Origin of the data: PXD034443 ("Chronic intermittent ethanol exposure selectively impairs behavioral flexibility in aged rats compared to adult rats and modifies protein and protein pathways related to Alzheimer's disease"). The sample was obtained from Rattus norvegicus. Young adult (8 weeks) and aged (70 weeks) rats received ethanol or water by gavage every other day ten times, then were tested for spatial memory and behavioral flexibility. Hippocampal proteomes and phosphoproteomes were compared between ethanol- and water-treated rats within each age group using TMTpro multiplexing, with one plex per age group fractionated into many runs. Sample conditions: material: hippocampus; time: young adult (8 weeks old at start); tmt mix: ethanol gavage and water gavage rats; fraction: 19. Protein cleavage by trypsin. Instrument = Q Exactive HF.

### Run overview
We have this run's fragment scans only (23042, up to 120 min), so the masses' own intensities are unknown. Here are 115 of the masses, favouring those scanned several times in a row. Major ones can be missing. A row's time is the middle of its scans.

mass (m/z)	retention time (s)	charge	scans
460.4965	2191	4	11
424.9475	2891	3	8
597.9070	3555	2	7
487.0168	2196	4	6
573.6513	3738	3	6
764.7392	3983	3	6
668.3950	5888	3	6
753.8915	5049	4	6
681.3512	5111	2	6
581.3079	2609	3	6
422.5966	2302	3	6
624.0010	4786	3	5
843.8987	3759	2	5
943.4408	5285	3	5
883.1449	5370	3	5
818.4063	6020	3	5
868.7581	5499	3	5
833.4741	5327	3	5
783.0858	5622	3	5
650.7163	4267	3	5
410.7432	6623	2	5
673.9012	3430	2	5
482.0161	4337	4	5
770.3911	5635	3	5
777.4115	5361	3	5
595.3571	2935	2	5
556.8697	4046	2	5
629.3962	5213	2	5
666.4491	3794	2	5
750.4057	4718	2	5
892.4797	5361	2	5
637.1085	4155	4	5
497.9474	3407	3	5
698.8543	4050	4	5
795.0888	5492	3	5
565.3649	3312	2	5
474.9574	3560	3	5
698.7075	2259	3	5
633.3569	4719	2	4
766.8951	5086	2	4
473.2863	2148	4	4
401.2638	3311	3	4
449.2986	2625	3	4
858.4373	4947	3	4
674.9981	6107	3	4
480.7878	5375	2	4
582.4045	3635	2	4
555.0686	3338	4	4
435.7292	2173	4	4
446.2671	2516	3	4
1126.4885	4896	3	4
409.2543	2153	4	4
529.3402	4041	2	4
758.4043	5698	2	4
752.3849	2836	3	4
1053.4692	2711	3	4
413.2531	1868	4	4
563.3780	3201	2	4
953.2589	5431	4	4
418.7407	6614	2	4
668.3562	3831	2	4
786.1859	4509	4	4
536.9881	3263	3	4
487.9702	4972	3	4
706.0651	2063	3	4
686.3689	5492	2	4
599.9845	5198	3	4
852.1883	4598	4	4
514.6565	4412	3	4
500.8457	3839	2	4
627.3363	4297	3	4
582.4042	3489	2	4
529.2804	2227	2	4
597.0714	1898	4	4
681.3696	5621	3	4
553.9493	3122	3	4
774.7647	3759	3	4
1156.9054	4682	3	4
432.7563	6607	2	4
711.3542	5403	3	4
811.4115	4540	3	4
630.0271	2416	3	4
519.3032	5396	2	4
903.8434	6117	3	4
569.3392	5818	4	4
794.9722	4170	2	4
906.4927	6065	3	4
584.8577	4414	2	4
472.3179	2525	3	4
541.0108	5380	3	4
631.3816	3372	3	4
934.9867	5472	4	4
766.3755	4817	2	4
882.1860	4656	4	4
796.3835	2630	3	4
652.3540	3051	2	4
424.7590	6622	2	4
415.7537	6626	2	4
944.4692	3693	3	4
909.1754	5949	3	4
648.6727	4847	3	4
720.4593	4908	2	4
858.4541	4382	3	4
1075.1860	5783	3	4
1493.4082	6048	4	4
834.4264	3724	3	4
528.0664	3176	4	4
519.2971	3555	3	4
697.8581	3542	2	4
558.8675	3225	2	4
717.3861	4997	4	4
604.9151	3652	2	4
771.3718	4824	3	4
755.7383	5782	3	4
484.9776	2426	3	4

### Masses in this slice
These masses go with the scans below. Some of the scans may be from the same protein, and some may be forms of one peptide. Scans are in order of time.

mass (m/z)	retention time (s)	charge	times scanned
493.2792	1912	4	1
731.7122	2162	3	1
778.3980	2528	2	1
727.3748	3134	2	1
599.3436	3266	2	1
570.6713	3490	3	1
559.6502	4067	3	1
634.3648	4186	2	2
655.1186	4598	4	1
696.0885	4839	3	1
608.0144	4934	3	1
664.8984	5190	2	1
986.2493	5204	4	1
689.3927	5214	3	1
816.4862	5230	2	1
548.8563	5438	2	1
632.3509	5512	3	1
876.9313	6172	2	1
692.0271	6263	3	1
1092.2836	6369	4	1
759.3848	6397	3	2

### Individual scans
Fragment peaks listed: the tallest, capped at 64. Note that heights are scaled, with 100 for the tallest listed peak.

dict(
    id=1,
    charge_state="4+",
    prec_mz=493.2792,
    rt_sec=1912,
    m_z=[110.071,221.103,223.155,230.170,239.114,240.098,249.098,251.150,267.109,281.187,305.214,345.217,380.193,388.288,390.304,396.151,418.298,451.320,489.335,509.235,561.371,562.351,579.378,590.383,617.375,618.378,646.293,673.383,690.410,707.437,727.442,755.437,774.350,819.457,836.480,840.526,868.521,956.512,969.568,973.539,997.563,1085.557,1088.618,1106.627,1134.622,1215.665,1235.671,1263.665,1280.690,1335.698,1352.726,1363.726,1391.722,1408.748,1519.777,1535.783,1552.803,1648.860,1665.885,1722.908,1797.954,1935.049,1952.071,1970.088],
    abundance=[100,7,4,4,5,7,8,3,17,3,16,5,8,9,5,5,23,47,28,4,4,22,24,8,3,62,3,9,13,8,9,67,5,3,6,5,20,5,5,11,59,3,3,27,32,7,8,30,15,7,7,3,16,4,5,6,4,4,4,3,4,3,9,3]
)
Explained peaks:
* 110.07 = imm(H)
* 755.44 = b4+
* 618.38 = b3+
* 997.56 = b6+
* 451.32 = y1+
* 1134.62 = b7+
* 1263.67 = b8+
* 489.34 = b2+
* 1106.63 = a7+
* 579.38 = y2+
* 418.30 = b1+
* 562.35 = y2-NH3+
* 868.52 = b5+
* 267.11 = internal-EH
* 1391.72 = b9+
* 305.21 = tag ion
* 690.41 = y3-NH3+
* 973.54 = y5+
* 727.44 = a4+
* 1235.67 = a8+
* 707.44 = y3+
* 380.19 = internal-EHI
* 590.38 = a3+
* 249.10 = internal-EH-H2O
* 1352.73 = y8+
* 1335.70 = y8-NH3+
* 1215.67 = y7+
* 1535.78 = y10-NH3+
* 836.48 = y4+
* 840.53 = a5+
* 1519.78 = b10+
* 969.57 = a6+
* 956.51 = y5-NH3+
* 390.30 = a1+
* 396.15 = internal-EHE
* 239.11 = internal-EH-CO
* 509.24 = internal-EHIE
* 561.37 = y2-H2O+
* 223.16 = internal-HI-CO
* 1552.80 = y10+
* 1085.56 = y6-NH3+
* 1363.73 = a9+
* 1970.09 = prec+
* 251.15 = internal-HI
* 819.46 = y4-NH3+
Assignment: [+304.2071]-LAEHIEHEQQK[+304.2071], probability 99%
Source protein: Neurofibromin (Nf1, P97526)

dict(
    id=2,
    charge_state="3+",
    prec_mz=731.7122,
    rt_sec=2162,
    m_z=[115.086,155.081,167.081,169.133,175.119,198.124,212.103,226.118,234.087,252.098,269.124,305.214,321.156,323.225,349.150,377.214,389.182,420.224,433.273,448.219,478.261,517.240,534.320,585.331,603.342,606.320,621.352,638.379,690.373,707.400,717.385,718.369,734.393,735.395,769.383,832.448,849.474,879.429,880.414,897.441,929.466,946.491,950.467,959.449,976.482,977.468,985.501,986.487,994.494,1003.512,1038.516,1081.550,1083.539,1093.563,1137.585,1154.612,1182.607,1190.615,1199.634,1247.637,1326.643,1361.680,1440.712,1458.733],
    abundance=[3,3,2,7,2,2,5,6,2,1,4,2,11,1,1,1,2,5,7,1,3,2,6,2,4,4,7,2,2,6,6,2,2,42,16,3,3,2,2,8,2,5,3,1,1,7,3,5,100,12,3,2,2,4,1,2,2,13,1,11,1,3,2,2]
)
Explained peaks:
* 994.49 = y8+
* 735.40 = b4+
* 769.38 = y6+
* 1190.62 = y10+
* 1003.51 = b7+
* 1247.64 = y11+
* 897.44 = y7+
* 977.47 = y8-NH3+
* 433.27 = b1+
* 621.35 = b3+
* 226.12 = internal-PQ
* 707.40 = a4+
* 534.32 = b2+
* 717.39 = b4-H2O+
* 946.49 = b6+
* 212.10 = internal-NP
* 986.49 = b7-NH3+
* 606.32 = y5+
* 269.12 = internal-PNG
* 1093.56 = y9+
* 603.34 = b3-H2O+
* 832.45 = b5+
* 985.50 = b7-H2O+
* 155.08 = internal-GP
* 478.26 = y4+
* 1361.68 = y12+
* 880.41 = y7-NH3+
* 1182.61 = b9-NH3+
* 175.12 = y1+
* 929.47 = b6-NH3+
* 1458.73 = y13+
* 1083.54 = b8-NH3+
* 1440.71 = y13-H2O+
* 198.12 = internal-PQ-CO
* 517.24 = internal-PQYQ
* 389.18 = internal-PQY
* 718.37 = b4-NH3+
* 305.21 = tag ion
* 879.43 = y7-H2O+
* 976.48 = y8-H2O+
* 1199.63 = b9+
* 377.21 = y3+
Assignment: [+304.2071]-QTSNPNGPVPQYQTTTR, probability 99%
Source protein: Plakophilin 4 (Pkp4, F1M2K6)

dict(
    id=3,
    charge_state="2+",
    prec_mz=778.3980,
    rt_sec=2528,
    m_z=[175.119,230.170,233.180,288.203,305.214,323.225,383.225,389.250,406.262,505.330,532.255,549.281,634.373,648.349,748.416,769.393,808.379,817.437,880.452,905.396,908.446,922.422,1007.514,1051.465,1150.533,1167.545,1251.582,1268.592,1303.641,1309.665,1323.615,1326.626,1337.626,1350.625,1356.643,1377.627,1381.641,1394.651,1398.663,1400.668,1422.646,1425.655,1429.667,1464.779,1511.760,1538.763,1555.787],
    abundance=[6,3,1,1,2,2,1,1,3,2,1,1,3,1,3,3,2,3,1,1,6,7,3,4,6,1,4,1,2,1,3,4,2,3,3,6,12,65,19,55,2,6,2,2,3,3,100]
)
Explained peaks:
* 1555.79 = prec+
* 922.42 = y7+
* 175.12 = y1+
* 1150.53 = y9+
* 908.45 = b5+
* 1051.47 = y8+
* 1007.51 = b6+
* 406.26 = b1+
* 634.37 = b3+
* 769.39 = prec-H2O++
* 748.42 = b4+
* 505.33 = b2+
* 808.38 = y6+
* 305.21 = tag ion
* 1167.55 = b7+
* 549.28 = y4+
* 532.26 = y4-NH3+
* 905.40 = y7-NH3+
* 648.35 = y5+
* 389.25 = y3+
* 1268.59 = b8+
* 880.45 = a5+
* 288.20 = y2+
Assignment: [+304.2071]-TVENC[+57.0215]VC[+57.0215]TLR, probability 99%
Source protein: Plakophilin 4 (Pkp4, F1M2K6)

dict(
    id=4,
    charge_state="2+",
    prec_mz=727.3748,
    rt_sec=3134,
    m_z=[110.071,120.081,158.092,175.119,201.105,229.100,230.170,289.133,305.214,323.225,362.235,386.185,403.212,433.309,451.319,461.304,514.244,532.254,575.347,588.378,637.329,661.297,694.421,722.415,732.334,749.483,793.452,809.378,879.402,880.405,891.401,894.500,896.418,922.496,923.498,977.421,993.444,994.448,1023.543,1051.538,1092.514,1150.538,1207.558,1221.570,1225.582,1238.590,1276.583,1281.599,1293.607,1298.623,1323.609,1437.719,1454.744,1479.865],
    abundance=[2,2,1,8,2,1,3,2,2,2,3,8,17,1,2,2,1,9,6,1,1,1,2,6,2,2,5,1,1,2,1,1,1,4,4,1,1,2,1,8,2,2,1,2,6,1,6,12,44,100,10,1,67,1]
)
Explained peaks:
* 403.21 = y3+
* 532.25 = y4+
* 1051.54 = b7+
* 175.12 = y1+
* 386.19 = y3-NH3+
* 722.42 = b4+
* 575.35 = b3+
* 793.45 = b5+
* 923.50 = b6+ iso1
* 922.50 = b6+
* 362.24 = b1+
* 732.33 = y6+
* 120.08 = imm(F)
* 461.30 = b2+
* 1092.51 = y9+
* 694.42 = a4+
* 305.21 = tag ion
* 289.13 = y2-NH3+
* 879.40 = y7+
* 433.31 = a2+
* 1023.54 = a7+
* 894.50 = a6+
* 158.09 = y1-NH3+
* 661.30 = y5+
* 514.24 = y4-H2O+
* 993.44 = y8+
Assignment: [+304.2071]-GVNFAEEPMR, probability 99%
Source protein: cAMP-dependent protein kinase type II-beta regulatory subunit (Prkar2b, P12369)

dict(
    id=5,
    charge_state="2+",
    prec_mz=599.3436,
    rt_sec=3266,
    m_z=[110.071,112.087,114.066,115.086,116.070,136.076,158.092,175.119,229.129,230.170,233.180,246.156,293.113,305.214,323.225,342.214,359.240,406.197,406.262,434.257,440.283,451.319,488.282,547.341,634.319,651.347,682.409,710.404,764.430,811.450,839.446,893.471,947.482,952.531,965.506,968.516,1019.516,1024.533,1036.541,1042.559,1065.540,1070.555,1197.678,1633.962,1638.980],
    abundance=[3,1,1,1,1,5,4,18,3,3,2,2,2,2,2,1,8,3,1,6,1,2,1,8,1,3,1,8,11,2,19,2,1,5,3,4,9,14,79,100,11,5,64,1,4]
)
Explained peaks:
* 1197.68 = prec+
* 839.45 = b4+
* 175.12 = y1+
* 764.43 = y6+
* 359.24 = y3+
* 710.40 = b3+
* 547.34 = b2+
* 434.26 = b1+
* 952.53 = b5+
* 136.08 = imm(Y)
* 158.09 = y1-NH3+
* 229.13 = y2-NH3+
* 406.20 = internal-IYE
* 651.35 = y5+
* 305.21 = tag ion
* 811.45 = a4+
* 246.16 = y2+
* 342.21 = y3-NH3+
* 112.09 = imm(R-NH3)
* 488.28 = y4+
* 406.26 = a1+
* 634.32 = y5-NH3+
* 682.41 = a3+
Assignment: [+304.2071]-EIYELAR, probability 99%
Source protein: Kynurenine/alpha-aminoadipate aminotransferase, mitochondrial (Aadat, Q64602)

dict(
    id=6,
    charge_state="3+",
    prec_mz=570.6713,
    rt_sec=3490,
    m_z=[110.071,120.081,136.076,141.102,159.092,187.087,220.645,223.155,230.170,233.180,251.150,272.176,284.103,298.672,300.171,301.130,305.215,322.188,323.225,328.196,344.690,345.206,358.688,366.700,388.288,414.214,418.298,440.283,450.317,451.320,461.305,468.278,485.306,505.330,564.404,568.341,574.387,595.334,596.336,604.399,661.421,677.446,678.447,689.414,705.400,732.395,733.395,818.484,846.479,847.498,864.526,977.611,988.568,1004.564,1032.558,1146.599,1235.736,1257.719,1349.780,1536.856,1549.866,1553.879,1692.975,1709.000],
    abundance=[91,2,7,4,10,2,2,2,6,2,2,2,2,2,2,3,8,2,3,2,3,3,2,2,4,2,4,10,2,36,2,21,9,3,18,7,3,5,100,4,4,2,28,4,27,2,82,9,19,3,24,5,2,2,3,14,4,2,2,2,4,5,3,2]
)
Explained peaks:
* 596.34 = b2+
* 110.07 = imm(H)
* 733.40 = b3+
* 451.32 = y1+
* 678.45 = y3+
* 705.40 = a3+
* 864.53 = y4+
* 468.28 = b1+
* 846.48 = b4+
* 564.40 = y2+
* 1146.60 = b6+
* 159.09 = imm(W)
* 440.28 = a1+
* 818.48 = a4+
* 305.22 = tag ion
* 136.08 = imm(Y)
* 568.34 = a2+
* 977.61 = y5+
* 661.42 = y3-NH3+
* 301.13 = internal-WN
* 847.50 = y4-NH3+
* 1032.56 = b5+
* 251.15 = internal-HL
* 272.18 = internal-LW-CO
* 1004.56 = a5+
* 300.17 = internal-LW
* 223.16 = internal-HL-CO
* 414.21 = internal-LWN
* 358.69 = b3-NH3++
Assignment: [+304.2071]-YQHLWNIK[+304.2071], probability 99%
Source protein: Glutathione S-transferase kappa 1 (Gstk1, P24473)

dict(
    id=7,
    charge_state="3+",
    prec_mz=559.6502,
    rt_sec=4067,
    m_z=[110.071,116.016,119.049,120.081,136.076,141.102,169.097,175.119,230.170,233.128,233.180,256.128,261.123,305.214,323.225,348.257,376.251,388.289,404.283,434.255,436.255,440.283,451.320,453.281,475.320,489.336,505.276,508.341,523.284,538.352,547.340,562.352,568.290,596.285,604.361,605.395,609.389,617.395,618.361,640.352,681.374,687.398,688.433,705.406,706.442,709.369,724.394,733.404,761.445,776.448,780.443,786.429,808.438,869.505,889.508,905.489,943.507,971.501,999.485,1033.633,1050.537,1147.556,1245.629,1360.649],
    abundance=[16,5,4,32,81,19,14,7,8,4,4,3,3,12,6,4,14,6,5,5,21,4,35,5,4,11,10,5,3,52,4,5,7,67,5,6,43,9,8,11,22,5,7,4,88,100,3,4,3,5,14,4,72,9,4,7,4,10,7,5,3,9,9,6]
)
Explained peaks:
* 709.37 = b3+
* 706.44 = y4+
* 136.08 = imm(Y)
* 808.44 = b4+
* 596.29 = b2+
* 538.35 = y2+
* 609.39 = y3+
* 451.32 = y1+
* 681.37 = a3+
* 436.26 = b1+
* 141.10 = internal-PA-CO
* 780.44 = a4+
* 169.10 = internal-PA
* 305.21 = tag ion
* 971.50 = b5+
* 869.51 = y5+
* 568.29 = a2+
* 688.43 = y4-H2O+
* 943.51 = a5+
* 233.13 = internal-YP-CO
* 1050.54 = b6-H2O+
* 261.12 = internal-YP
* 256.13 = internal-PAS
Assignment: [+304.2071]-MC[+57.0215]LVYPASK[+304.2071], probability 99%
Source protein: Cytoskeleton-associated protein 5 (Ckap5, A0A8I6ALB1)
Further peaks fit a co-eluting peptide: [+304.2071]-ALQSGQC[+57.0215]AGAALDVFTEEPPRDR (5+), giving y1+ 175.12, b2+ 489.34, b3+ 617.40, y5+ 640.35, b5+ 761.45, b6+ 889.51, y8+ 999.49, y10+ 1245.63, y11+ 1360.65

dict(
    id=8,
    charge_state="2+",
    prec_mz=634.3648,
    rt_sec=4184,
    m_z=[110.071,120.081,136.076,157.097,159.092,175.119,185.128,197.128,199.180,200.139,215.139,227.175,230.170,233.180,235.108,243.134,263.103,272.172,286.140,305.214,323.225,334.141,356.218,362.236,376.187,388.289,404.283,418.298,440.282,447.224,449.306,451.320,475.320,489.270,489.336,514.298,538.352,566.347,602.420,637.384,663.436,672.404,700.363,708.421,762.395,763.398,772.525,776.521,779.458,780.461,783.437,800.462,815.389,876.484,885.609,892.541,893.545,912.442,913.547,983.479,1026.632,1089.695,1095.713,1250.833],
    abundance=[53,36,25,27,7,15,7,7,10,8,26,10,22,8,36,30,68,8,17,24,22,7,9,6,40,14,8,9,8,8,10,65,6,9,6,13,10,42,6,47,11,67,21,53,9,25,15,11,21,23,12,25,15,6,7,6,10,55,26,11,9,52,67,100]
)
Explained peaks:
* 263.10 = b2+
* 451.32 = y1+
* 708.42 = y4+
* 637.38 = y3+
* 566.35 = y2+
* 376.19 = b3+
* 120.08 = imm(F)
* 235.11 = a2+
* 305.21 = tag ion
* 779.46 = y5+
* 489.27 = b4+
* 892.54 = y6+
Assignment: DFILAAADK[+304.2071], probability 99%
Source protein: Kynurenine/alpha-aminoadipate aminotransferase, mitochondrial (Aadat, Q64602)

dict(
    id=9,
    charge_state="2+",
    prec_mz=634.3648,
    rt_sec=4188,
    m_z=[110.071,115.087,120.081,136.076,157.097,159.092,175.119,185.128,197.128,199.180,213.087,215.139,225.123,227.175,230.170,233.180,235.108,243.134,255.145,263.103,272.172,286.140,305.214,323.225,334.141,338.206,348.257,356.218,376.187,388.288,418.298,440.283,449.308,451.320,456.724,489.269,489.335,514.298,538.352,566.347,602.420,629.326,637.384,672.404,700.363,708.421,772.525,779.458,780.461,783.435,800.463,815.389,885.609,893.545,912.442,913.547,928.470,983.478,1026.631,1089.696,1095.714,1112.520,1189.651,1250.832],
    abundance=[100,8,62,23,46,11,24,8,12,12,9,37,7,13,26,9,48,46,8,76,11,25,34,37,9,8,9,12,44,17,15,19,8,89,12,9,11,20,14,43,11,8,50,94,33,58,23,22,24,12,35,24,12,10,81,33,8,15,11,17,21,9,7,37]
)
The same precursor as scan 8 and at about the same time. Recurring here: scan 8's b2+, b3+, b4+, y1+, y2+, y3+, y4+ and y5+.
Explained peaks:
* 451.32 = y1+
* 263.10 = b2+
* 120.08 = imm(F)
* 708.42 = y4+
* 637.38 = y3+
* 235.11 = a2+
* 376.19 = b3+
* 566.35 = y2+
* 305.21 = tag ion
* 779.46 = y5+
* 489.27 = b4+
Assignment: DFILAAADK[+304.2071], probability 99%
Source protein: Kynurenine/alpha-aminoadipate aminotransferase, mitochondrial (Aadat, Q64602)

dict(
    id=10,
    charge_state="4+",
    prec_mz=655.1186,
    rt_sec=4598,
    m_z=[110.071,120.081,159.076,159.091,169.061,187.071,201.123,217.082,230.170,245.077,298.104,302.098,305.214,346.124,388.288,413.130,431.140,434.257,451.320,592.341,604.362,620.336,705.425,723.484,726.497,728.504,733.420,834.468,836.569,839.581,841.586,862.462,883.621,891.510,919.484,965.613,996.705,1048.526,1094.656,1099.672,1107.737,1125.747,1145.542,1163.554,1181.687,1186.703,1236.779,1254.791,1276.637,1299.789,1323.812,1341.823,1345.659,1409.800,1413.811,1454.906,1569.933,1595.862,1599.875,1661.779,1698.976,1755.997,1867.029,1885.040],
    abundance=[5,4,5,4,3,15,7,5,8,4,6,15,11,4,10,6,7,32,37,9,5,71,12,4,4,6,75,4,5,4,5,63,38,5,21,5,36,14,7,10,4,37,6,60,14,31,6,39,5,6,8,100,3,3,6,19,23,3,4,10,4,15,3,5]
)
Explained peaks:
* 1341.82 = y6+
* 733.42 = b3+
* 620.34 = b2+
* 862.46 = b4+
* 1163.55 = b7+
* 1254.79 = y5+
* 883.62 = y2+
* 451.32 = y1+
* 1125.75 = y4+
* 996.71 = y3+
* 434.26 = b1+
* 1569.93 = y8+
* 919.48 = b5+
* 1454.91 = y7+
* 1756.00 = y10+
* 302.10 = internal-GED
* 187.07 = internal-EG
* 1048.53 = b6+
* 705.43 = a3+
* 305.21 = tag ion
* 592.34 = a2+
* 1323.81 = y6-H2O+
* 201.12 = internal-LS
* 431.14 = internal-EGED
* 1145.54 = b7-H2O+
* 1236.78 = y5-H2O+
* 217.08 = internal-SE
* 1276.64 = b8+
* 1885.04 = y11+
* 159.08 = internal-EG-CO
* 1107.74 = y4-H2O+
* 1698.98 = y9+
* 834.47 = a4+
* 159.09 = imm(W)
* 245.08 = internal-ED
* 346.12 = internal-SEE
* 1345.66 = b9-H2O+
* 169.06 = internal-EG-H2O
* 1867.03 = y11-H2O+
Assignment: [+304.2071]-EWLEGEDLSEELK[+304.2071]K[+304.2071], probability 99%
Source protein: Cytoskeleton-associated protein 5 (Ckap5, A0A8I6ALB1)

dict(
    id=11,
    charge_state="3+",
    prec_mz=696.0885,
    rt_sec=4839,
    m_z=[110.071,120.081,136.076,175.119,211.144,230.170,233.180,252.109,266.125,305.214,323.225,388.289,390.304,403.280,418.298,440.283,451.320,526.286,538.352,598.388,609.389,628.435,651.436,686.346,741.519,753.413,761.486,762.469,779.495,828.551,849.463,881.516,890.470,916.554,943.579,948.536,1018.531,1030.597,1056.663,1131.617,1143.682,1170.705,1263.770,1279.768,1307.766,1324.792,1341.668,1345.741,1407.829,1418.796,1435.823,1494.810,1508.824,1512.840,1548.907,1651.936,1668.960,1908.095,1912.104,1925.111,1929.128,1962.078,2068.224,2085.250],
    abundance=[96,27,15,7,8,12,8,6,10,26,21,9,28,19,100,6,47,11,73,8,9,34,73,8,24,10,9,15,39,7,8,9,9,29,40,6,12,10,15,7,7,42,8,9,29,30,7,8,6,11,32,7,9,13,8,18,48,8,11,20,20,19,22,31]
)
Explained peaks:
* 418.30 = b1+
* 110.07 = imm(H)
* 651.44 = y3+
* 538.35 = y2+
* 1668.96 = y12+
* 451.32 = y1+
* 1170.71 = b8+
* 943.58 = b6+
* 779.50 = y4+
* 628.44 = b3+
* 1435.82 = b10+
* 916.55 = y5+
* 1307.77 = b9+
* 390.30 = a1+
* 305.21 = tag ion
* 741.52 = b4+
* 1651.94 = y12-NH3+
* 1056.66 = b7+
* 762.47 = y4-NH3+
* 526.29 = internal-PLLSD
* 1418.80 = b10-NH3+
* 1030.60 = y6+
* 266.13 = internal-HQ
* 761.49 = y4-H2O+
* 1279.77 = a9+
* 1345.74 = y9+
* 1548.91 = b11+
* 211.14 = internal-PL
* 828.55 = b5+
* 1143.68 = y7+
* 252.11 = internal-NH
* 1407.83 = a10+
Assignment: [+304.2071]-IPLLSDLNHQISK[+304.2071], probability 99%
Source protein: Peroxiredoxin-4 (Prdx4, Q9Z0V5)

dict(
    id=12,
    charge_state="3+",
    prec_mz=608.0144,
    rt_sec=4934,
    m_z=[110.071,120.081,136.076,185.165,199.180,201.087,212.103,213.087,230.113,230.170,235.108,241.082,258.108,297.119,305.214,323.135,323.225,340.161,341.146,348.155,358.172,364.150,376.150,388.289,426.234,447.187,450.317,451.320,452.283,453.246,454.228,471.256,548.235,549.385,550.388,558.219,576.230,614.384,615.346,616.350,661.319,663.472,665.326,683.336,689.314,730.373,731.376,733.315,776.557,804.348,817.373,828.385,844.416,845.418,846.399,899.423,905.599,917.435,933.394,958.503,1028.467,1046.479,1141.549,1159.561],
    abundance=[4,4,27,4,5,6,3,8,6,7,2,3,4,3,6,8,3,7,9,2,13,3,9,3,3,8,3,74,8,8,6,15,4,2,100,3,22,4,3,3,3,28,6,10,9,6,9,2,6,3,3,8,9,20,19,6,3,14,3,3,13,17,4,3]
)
Explained peaks:
* 550.39 = y2+
* 451.32 = y1+
* 663.47 = y3+
* 136.08 = imm(Y)
* 576.23 = internal-PDYAE
* 846.40 = b7+
* 1046.48 = b9+
* 471.26 = b4+
* 917.44 = b8+
* 1028.47 = b9-H2O+
* 358.17 = b3+
* 683.34 = b6+
* 376.15 = internal-PDY
* 341.15 = b3-NH3+
* 689.31 = internal-PDYAEL
* 453.25 = b4-H2O+
* 213.09 = b2-NH3+
* 447.19 = internal-PDYA
* 828.39 = b7-H2O+
* 340.16 = b3-H2O+
* 776.56 = y4+
* 201.09 = internal-AE
* 665.33 = b6-H2O+
* 230.11 = b2+
* 305.21 = tag ion
* 899.42 = b8-H2O+
* 454.23 = b4-NH3+
* 1141.55 = b10-H2O+
* 364.15 = internal-YAE
* 1159.56 = b10+
* 905.60 = y5+
* 212.10 = b2-H2O+
* 235.11 = internal-YA
Assignment: QTQIPDYAELIVK[+304.2071], probability 99%
Source protein: Neurofibromin (Nf1, P97526)

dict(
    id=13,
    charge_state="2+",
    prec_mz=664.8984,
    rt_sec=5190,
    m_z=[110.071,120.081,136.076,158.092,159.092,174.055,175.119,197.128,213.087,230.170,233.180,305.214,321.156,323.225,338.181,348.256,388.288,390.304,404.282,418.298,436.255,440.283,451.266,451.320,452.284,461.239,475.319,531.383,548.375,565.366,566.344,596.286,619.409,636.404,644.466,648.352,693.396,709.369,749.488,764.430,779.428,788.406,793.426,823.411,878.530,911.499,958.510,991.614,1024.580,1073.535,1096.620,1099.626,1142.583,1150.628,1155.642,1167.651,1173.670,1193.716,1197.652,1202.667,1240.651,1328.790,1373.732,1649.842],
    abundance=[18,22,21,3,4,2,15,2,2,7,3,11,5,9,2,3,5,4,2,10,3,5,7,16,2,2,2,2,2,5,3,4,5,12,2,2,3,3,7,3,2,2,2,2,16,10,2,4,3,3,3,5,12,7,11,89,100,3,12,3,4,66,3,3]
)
Explained peaks:
* 1328.79 = prec+
* 120.08 = imm(F)
* 136.08 = imm(Y)
* 878.53 = b5+
* 175.12 = y1+
* 636.40 = b3+
* 305.21 = tag ion
* 418.30 = b1+
* 911.50 = y7+
* 451.27 = y3+
* 749.49 = b4+
* 321.16 = y2-NH3+
* 565.37 = b2+
* 991.61 = b6+
* 390.30 = a1+
* 158.09 = y1-NH3+
* 764.43 = y6+
* 693.40 = y5+
* 461.24 = internal-FAIE
* 338.18 = y2+
Assignment: [+304.2071]-LFAIEIYR, probability 99%
Source protein: Cytoskeleton-associated protein 5 (Ckap5, A0A8I6ALB1)

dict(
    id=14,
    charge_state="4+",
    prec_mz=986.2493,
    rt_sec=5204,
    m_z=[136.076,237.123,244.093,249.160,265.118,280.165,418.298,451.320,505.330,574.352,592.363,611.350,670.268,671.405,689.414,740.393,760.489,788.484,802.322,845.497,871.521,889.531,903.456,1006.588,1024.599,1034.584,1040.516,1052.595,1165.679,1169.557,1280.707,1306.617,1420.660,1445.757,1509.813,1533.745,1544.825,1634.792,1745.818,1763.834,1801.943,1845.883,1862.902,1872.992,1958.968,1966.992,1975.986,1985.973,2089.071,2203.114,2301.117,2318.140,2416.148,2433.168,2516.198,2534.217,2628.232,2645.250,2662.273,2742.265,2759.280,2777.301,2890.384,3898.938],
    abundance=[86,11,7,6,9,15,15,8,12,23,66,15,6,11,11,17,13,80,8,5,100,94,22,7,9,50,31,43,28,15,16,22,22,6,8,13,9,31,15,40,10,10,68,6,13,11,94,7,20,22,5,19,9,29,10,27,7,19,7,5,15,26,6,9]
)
Explained peaks:
* 871.52 = b6-H2O+
* 889.53 = b6+
* 1975.99 = y13+
* 136.08 = imm(Y)
* 788.48 = b5+
* 1862.90 = y12+
* 592.36 = b3+
* 1034.58 = b7-H2O+
* 1052.60 = b7+
* 1763.83 = y11+
* 1634.79 = y10+
* 1040.52 = y5+
* 2433.17 = y17+
* 1165.68 = b8+
* 2534.22 = y18+
* 2777.30 = y20+
* 574.35 = b3-H2O+
* 903.46 = y4+
* 1420.66 = y8+
* 1306.62 = y7+
* 2203.11 = y15+
* 2089.07 = y14+
* 2318.14 = y16+
* 2645.25 = y19-NH3+
* 740.39 = y3+
* 1280.71 = b9+
* 1169.56 = y6+
* 418.30 = b1+
* 2759.28 = y20-H2O+
* 611.35 = y2+
* 1745.82 = y11-H2O+
* 760.49 = a5+
* 1958.97 = y13-NH3+
* 1533.75 = y9+
* 505.33 = b2+
* 1966.99 = b15+
* 671.41 = b4-H2O+
* 237.12 = internal-TY-CO
* 689.41 = b4+
* 1845.88 = y12-NH3+
* 2516.20 = y18-H2O+
* 265.12 = internal-TY
* 2416.15 = y17-NH3+
* 1024.60 = a7+
* 451.32 = y1+
* 1509.81 = b11+
* 2662.27 = y19+
* 244.09 = internal-DQ
* 2890.38 = y21+
* 2301.12 = y16-NH3+
Assignment: [+304.2071]-LSSPVTYIDQTDDNIIVETLNHEHYEC[+57.0215]K[+304.2071], probability 99%
Source protein: Amine oxidase [flavin-containing] A (Maoa, P21396)

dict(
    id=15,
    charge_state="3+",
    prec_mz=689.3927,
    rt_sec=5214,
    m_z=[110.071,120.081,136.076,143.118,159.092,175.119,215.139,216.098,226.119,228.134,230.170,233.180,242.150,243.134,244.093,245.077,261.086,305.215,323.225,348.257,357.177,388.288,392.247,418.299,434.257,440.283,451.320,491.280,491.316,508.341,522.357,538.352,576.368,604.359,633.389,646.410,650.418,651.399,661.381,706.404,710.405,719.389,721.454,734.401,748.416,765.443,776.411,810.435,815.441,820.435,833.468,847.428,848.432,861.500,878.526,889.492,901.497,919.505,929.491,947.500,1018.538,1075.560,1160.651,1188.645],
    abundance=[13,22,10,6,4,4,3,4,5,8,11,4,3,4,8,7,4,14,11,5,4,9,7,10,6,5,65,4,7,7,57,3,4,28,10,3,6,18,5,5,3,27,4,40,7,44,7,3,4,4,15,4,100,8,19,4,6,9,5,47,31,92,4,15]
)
Explained peaks:
* 848.43 = b5+
* 1075.56 = b8+
* 451.32 = y1+
* 522.36 = y2+
* 947.50 = b6+
* 765.44 = y4+
* 1018.54 = b7+
* 604.36 = b3+
* 719.39 = b4+
* 878.53 = y5+
* 651.40 = y3+
* 1188.65 = b9+
* 305.22 = tag ion
* 633.39 = y3-H2O+
* 919.51 = a6+
* 244.09 = internal-NE
* 861.50 = y5-NH3+
* 228.13 = internal-IN
* 748.42 = y4-NH3+
* 245.08 = internal-DE
* 434.26 = b1+
* 929.49 = b6-H2O+
* 491.28 = b2+
* 576.37 = a3+
* 1160.65 = a9+
* 820.44 = a5+
* 357.18 = internal-INE
* 216.10 = internal-NE-CO
* 242.15 = internal-AGI
Assignment: [+304.2071]-EGLDEVAGIINEAK[+304.2071], probability 99%
Source protein: Cytoskeleton-associated protein 5 (Ckap5, A0A8I6ALB1)

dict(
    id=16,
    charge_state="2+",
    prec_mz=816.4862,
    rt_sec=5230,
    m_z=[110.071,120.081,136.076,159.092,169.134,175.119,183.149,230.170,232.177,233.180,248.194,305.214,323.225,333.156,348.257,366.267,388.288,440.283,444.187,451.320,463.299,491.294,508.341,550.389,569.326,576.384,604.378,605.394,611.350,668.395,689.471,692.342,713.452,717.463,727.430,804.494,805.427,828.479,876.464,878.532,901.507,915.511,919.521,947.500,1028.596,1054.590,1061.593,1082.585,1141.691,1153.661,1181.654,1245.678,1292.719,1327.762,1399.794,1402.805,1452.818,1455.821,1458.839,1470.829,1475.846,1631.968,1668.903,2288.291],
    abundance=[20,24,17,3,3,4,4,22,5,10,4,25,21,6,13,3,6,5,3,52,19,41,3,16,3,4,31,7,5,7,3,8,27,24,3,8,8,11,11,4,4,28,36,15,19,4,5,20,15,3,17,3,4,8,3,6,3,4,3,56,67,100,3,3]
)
Explained peaks:
* 1631.97 = prec+
* 451.32 = y1+
* 491.29 = b1+
* 919.52 = b5+
* 604.38 = b2+
* 915.51 = y5+
* 713.45 = y3+
* 305.21 = tag ion
* 717.46 = b3+
* 1082.59 = b6+
* 1028.60 = y6+
* 463.30 = a1+
* 136.08 = imm(Y)
* 1181.65 = b7+
* 550.39 = y2+
* 828.48 = y4+
* 804.49 = b4+
* 1054.59 = a6+
* 901.51 = b5-H2O+
* 576.38 = a2+
* 159.09 = imm(W)
* 689.47 = a3+
* 1153.66 = a7+
Assignment: [+304.2071]-WLLSDYVK[+304.2071], probability 99%
Source protein: Cleavage and polyadenylation specific factor 3 (Cpsf3, A0A8I5ZTR8)

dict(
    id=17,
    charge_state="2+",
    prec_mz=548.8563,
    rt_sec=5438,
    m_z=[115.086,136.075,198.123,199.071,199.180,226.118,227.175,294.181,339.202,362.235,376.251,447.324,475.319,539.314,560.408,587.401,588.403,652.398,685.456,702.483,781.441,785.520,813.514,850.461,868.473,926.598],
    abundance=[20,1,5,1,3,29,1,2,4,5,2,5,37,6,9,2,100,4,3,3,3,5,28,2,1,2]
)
Explained peaks: none made
Assignment: none found

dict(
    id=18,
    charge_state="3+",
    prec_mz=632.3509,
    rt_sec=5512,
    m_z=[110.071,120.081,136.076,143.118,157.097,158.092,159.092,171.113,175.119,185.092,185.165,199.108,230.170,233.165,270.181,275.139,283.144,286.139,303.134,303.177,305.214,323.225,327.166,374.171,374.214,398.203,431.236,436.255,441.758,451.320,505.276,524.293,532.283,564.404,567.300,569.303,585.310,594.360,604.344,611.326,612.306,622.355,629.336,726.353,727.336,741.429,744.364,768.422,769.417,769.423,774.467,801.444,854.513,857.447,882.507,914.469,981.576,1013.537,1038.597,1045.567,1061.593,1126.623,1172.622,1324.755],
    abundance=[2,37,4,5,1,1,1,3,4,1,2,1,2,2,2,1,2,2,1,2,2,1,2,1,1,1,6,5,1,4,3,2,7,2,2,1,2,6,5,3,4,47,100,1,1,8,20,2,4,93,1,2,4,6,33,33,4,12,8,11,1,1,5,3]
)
Explained peaks:
* 629.34 = y7+
* 769.42 = b4+
* 622.36 = b3+
* 120.08 = imm(F)
* 914.47 = y10+
* 882.51 = b5+
* 744.36 = y8+
* 1013.54 = y11+
* 741.43 = a4+
* 1038.60 = b7+
* 532.28 = y6+
* 431.24 = y5+
* 857.45 = y9+
* 594.36 = a3+
* 436.26 = b1+
* 604.34 = b3-H2O+
* 143.12 = internal-GI-CO
* 981.58 = b6+
* 854.51 = a5+
* 612.31 = y7-NH3+
* 175.12 = y1+
* 611.33 = y7-H2O+
* 505.28 = b2-H2O+
* 171.11 = internal-GI
* 305.21 = tag ion
* 270.18 = internal-IVG
* 303.18 = y3+
* 327.17 = internal-PTGA
* 286.14 = internal-GID
* 374.21 = y4+
* 727.34 = y8-NH3+
* 1126.62 = y12+
* 199.11 = internal-PT
* 398.20 = internal-PTGAA
* 158.09 = y1-NH3+
* 726.35 = y8-H2O+
* 157.10 = internal-VG
Assignment: [+304.2071]-MSVFIVGIDPTGAAGR, probability 99%
Source protein: Multiple PDZ domain protein (Mpdz, O55164)

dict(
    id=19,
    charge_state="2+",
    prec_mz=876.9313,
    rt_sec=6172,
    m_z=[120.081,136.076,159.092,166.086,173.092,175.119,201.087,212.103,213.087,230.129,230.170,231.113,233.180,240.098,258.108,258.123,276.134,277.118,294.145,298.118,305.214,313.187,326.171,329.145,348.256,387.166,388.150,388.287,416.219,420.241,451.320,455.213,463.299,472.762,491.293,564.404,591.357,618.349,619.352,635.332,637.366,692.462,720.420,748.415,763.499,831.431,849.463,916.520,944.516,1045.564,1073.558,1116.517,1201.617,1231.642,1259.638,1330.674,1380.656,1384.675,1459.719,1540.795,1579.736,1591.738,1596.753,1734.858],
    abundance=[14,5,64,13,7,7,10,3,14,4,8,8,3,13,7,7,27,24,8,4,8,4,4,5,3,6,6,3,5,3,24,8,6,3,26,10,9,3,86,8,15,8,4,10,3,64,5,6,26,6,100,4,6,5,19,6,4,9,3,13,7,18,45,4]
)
Explained peaks:
* 1073.56 = b6+
* 619.35 = b2+
* 159.09 = imm(W)
* 831.43 = b4+
* 276.13 = y2-H2O+
* 491.29 = b1+
* 944.52 = b5+
* 277.12 = y2-NH3+
* 1259.64 = b7+
* 213.09 = internal-PD
* 120.08 = imm(F)
* 240.10 = internal-EQ-H2O
* 166.09 = y1+
* 201.09 = internal-AE
* 591.36 = a2+
* 294.15 = y2+
* 305.21 = tag ion
* 455.21 = internal-PDIE
* 258.12 = internal-WA
* 258.11 = internal-EQ
* 173.09 = internal-AE-CO
* 1330.67 = b8+
* 463.30 = a1+
* 1045.56 = a6+
* 387.17 = internal-EWA
* 916.52 = a5+
* 1231.64 = a7+
* 329.15 = internal-AEQ
* 326.17 = internal-PDI
* 230.13 = internal-WA-CO
* 1459.72 = b9+
Assignment: [+304.2071]-WQPDIEWAEQF, probability 99%
Source protein: NADH dehydrogenase [ubiquinone] iron-sulfur protein 2, mitochondrial (Ndufs2, Q641Y2)

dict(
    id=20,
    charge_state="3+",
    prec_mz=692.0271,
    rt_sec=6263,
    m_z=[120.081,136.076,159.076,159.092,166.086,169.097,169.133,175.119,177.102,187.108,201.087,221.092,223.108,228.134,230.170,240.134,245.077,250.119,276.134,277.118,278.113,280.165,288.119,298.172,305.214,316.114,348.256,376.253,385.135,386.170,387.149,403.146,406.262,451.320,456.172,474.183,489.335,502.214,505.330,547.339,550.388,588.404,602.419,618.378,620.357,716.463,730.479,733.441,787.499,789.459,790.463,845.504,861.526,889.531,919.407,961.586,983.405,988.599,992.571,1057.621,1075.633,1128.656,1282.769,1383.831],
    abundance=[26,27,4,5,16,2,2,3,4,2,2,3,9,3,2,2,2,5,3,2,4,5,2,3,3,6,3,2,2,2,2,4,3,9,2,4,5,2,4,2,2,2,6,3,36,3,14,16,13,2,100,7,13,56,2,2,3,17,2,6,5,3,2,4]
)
Explained peaks:
* 790.46 = b5+
* 889.53 = b6+
* 620.36 = b3+
* 136.08 = imm(Y)
* 120.08 = imm(F)
* 988.60 = b7+
* 733.44 = b4+
* 166.09 = y1+
* 223.11 = y2+
* 316.11 = internal-AED
* 1057.62 = b8-H2O+
* 250.12 = internal-NY-CO
* 1075.63 = b8+
* 403.15 = internal-SAED
* 278.11 = internal-NY
* 505.33 = b2+
* 159.08 = internal-SA
* 406.26 = b1+
* 228.13 = internal-LN
* 221.09 = internal-YG
* 305.21 = tag ion
* 1128.66 = b9-H2O+
* 386.17 = y3+
* 187.11 = internal-VS
* 169.10 = internal-VS-H2O
* 245.08 = internal-ED
* 387.15 = internal-AEDA
* 201.09 = internal-AE
* 288.12 = internal-SAE
Assignment: [+304.2071]-TVDIGVVSAEDALNYGF, probability 99%
Source protein: NADH dehydrogenase [ubiquinone] iron-sulfur protein 2, mitochondrial (Ndufs2, Q641Y2)

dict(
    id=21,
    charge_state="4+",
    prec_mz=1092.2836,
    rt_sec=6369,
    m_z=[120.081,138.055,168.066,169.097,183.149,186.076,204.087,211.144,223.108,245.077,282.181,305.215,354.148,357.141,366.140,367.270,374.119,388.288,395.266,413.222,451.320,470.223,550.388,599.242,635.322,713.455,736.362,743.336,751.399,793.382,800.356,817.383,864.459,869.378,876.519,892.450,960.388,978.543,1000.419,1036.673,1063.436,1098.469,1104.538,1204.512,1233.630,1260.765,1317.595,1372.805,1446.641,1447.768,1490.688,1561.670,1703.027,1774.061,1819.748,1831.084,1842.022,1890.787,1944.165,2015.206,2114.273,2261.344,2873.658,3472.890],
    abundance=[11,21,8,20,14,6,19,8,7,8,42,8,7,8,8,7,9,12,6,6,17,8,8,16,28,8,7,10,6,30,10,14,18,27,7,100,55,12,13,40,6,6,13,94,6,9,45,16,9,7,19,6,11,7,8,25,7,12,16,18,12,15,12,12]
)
Explained peaks:
* 1204.51 = b7+
* 960.39 = b5+
* 1317.60 = b8+
* 282.18 = internal-API
* 635.32 = y6+
* 1104.54 = y11+
* 1890.79 = b13+
* 120.08 = imm(F)
* 743.34 = b3+
* 800.36 = b4+
* 1446.64 = b9+
* 374.12 = internal-EDE
* 470.22 = internal-PDGSL
* 357.14 = internal-PDGS
* 1819.75 = b12+
* 305.22 = tag ion
* 223.11 = y2+
* 354.15 = y3+
* 413.22 = internal-PAIM
* 395.27 = internal-PIAI
* 1561.67 = b10+
Assignment: [+304.2071]-DYC[+57.0215]GC[+57.0215]MIIEDEEAPIAITLDDTK[+304.2071]PDGSLPAIMGF, probability 90%
Source protein: Amine oxidase [flavin-containing] A (Maoa, P21396)

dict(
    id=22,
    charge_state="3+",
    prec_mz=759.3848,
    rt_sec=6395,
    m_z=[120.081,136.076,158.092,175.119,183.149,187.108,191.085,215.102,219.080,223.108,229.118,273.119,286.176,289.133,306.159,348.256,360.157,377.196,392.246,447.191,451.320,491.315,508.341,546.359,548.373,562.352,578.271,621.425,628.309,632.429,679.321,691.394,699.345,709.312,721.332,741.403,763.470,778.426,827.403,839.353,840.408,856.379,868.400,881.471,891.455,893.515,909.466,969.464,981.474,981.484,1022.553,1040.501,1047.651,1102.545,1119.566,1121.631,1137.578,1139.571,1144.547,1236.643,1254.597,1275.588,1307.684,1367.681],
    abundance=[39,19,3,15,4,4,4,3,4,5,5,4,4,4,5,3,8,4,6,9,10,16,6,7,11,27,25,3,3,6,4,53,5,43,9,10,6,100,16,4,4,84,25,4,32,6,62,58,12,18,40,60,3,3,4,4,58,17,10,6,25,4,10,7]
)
Explained peaks:
* 778.43 = b5+
* 856.38 = y7+
* 909.47 = b6+
* 1040.50 = y9+
* 969.46 = y8+
* 1137.58 = b8+
* 691.39 = b4+
* 709.31 = y6+
* 1022.55 = b7+
* 120.08 = imm(F)
* 891.46 = b6-H2O+
* 562.35 = b3+
* 578.27 = y5+
* 1254.60 = y11+
* 1139.57 = y10+
* 491.32 = b2+
* 175.12 = y1+
* 1307.68 = b10+
* 447.19 = internal-SMLD
* 360.16 = internal-MLD
* 1367.68 = y12+
* 1236.64 = b9+
* 392.25 = b1+
* 306.16 = y2+
* 229.12 = internal-LD
* 219.08 = internal-SM
* 881.47 = a6+
* 191.09 = internal-SM-CO
* 377.20 = y3+
* 839.35 = y7-NH3+
* 187.11 = internal-DV-CO
* 273.12 = internal-SNA
* 1119.57 = b8-H2O+
* 289.13 = y2-NH3+
* 215.10 = internal-DV
* 158.09 = y1-NH3+
Assignment: [+304.2071]-SVAESMLDVALFMSNAMR, probability 99%
Source protein: Ninjurin-2 (Ninj2, Q9JHE8)

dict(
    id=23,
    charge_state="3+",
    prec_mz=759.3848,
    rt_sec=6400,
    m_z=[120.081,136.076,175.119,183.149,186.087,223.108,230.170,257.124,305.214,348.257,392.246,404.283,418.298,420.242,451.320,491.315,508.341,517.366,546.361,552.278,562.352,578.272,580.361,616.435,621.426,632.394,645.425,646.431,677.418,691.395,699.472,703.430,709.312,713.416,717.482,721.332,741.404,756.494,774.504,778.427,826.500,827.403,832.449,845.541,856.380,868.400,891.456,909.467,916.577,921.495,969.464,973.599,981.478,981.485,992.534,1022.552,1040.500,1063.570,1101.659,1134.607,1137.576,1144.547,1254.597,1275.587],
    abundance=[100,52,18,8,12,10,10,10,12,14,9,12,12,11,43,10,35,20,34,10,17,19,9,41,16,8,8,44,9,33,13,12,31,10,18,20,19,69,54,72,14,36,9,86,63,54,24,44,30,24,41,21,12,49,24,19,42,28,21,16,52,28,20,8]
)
The same precursor as scan 22 and at about the same time. The peaks in common include scan 22's b8+, y1+, y5+, y6+, y7+, y8+, y9+ and y11+.
Explained peaks:
* 120.08 = imm(F)
* 778.43 = b5+
* 856.38 = y7+
* 1137.58 = b8+
* 909.47 = b6+
* 1040.50 = y9+
* 969.46 = y8+
* 691.40 = b4+
* 709.31 = y6+
* 891.46 = b6-H2O+
* 1254.60 = y11+
* 1022.55 = b7+
* 578.27 = y5+
* 175.12 = y1+
* 562.35 = b3+
* 305.21 = tag ion
* 491.32 = b2+
* 392.25 = b1+
Assignment: [+304.2071]-SVAESMLDVALFMSNAMR, probability 99%
Source protein: Ninjurin-2 (Ninj2, Q9JHE8)

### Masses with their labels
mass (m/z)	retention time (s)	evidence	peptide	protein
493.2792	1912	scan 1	[+304.2071]-LAEHIEHEQQK[+304.2071]	Nf1
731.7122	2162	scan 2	[+304.2071]-QTSNPNGPVPQYQTTTR	Pkp4
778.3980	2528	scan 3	[+304.2071]-TVENC[+57.0215]VC[+57.0215]TLR	Pkp4
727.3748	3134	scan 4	[+304.2071]-GVNFAEEPMR	Prkar2b
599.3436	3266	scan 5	[+304.2071]-EIYELAR	Aadat
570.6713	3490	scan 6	[+304.2071]-YQHLWNIK[+304.2071]	Gstk1
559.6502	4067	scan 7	[+304.2071]-MC[+57.0215]LVYPASK[+304.2071]	Ckap5
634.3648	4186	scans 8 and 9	DFILAAADK[+304.2071]	Aadat
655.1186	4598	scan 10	[+304.2071]-EWLEGEDLSEELK[+304.2071]K[+304.2071]	Ckap5
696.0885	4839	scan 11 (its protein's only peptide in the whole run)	[+304.2071]-IPLLSDLNHQISK[+304.2071]	Prdx4 (rests on one peptide)
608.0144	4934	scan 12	QTQIPDYAELIVK[+304.2071]	Nf1
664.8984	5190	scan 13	[+304.2071]-LFAIEIYR	Ckap5
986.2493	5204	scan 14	[+304.2071]-LSSPVTYIDQTDDNIIVETLNHEHYEC[+57.0215]K[+304.2071]	Maoa
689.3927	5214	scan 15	[+304.2071]-EGLDEVAGIINEAK[+304.2071]	Ckap5
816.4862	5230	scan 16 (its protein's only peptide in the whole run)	[+304.2071]-WLLSDYVK[+304.2071]	Cpsf3 (rests on one peptide)
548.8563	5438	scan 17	unassigned	-
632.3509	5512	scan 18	[+304.2071]-MSVFIVGIDPTGAAGR	Mpdz
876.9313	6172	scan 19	[+304.2071]-WQPDIEWAEQF	Ndufs2
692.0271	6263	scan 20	[+304.2071]-TVDIGVVSAEDALNYGF	Ndufs2
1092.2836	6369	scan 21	[+304.2071]-DYC[+57.0215]GC[+57.0215]MIIEDEEAPIAITLDDTK[+304.2071]PDGSLPAIMGF	Maoa
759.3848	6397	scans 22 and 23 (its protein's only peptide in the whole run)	[+304.2071]-SVAESMLDVALFMSNAMR	Ninj2 (rests on one peptide)

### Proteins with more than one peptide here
- Scans 1 and 12: 2 peptides of Neurofibromin (Nf1, P97526). These scans cover residues 1696-1706 and 2702-2714 of its 2820 residues.
- Scans 2 and 3: 2 peptides of Plakophilin 4 (Pkp4, F1M2K6). These scans cover residues 250-266 and 693-702 of its 1146 residues.
- Scans 5, 8 and 9: 2 peptides of Kynurenine/alpha-aminoadipate aminotransferase, mitochondrial (Aadat, Q64602). These scans cover residues 215-221 and 331-339 of its 425 residues.
- Scans 7, 10, 13 and 15: 4 peptides of Cytoskeleton-associated protein 5 (Ckap5, A0A8I6ALB1). These scans cover residues 186-193, 879-892, 976-989 and 1316-1324 of its 2040 residues.
- Scans 14 and 21: 2 peptides of Amine oxidase [flavin-containing] A (Maoa, P21396). These scans cover residues 240-267 and 319-352 of its 526 residues.
- Scans 19 and 20: 2 peptides of NADH dehydrogenase [ubiquinone] iron-sulfur protein 2, mitochondrial (Ndufs2, Q641Y2). These scans cover residues 37-47 and 272-288 of its 463 residues.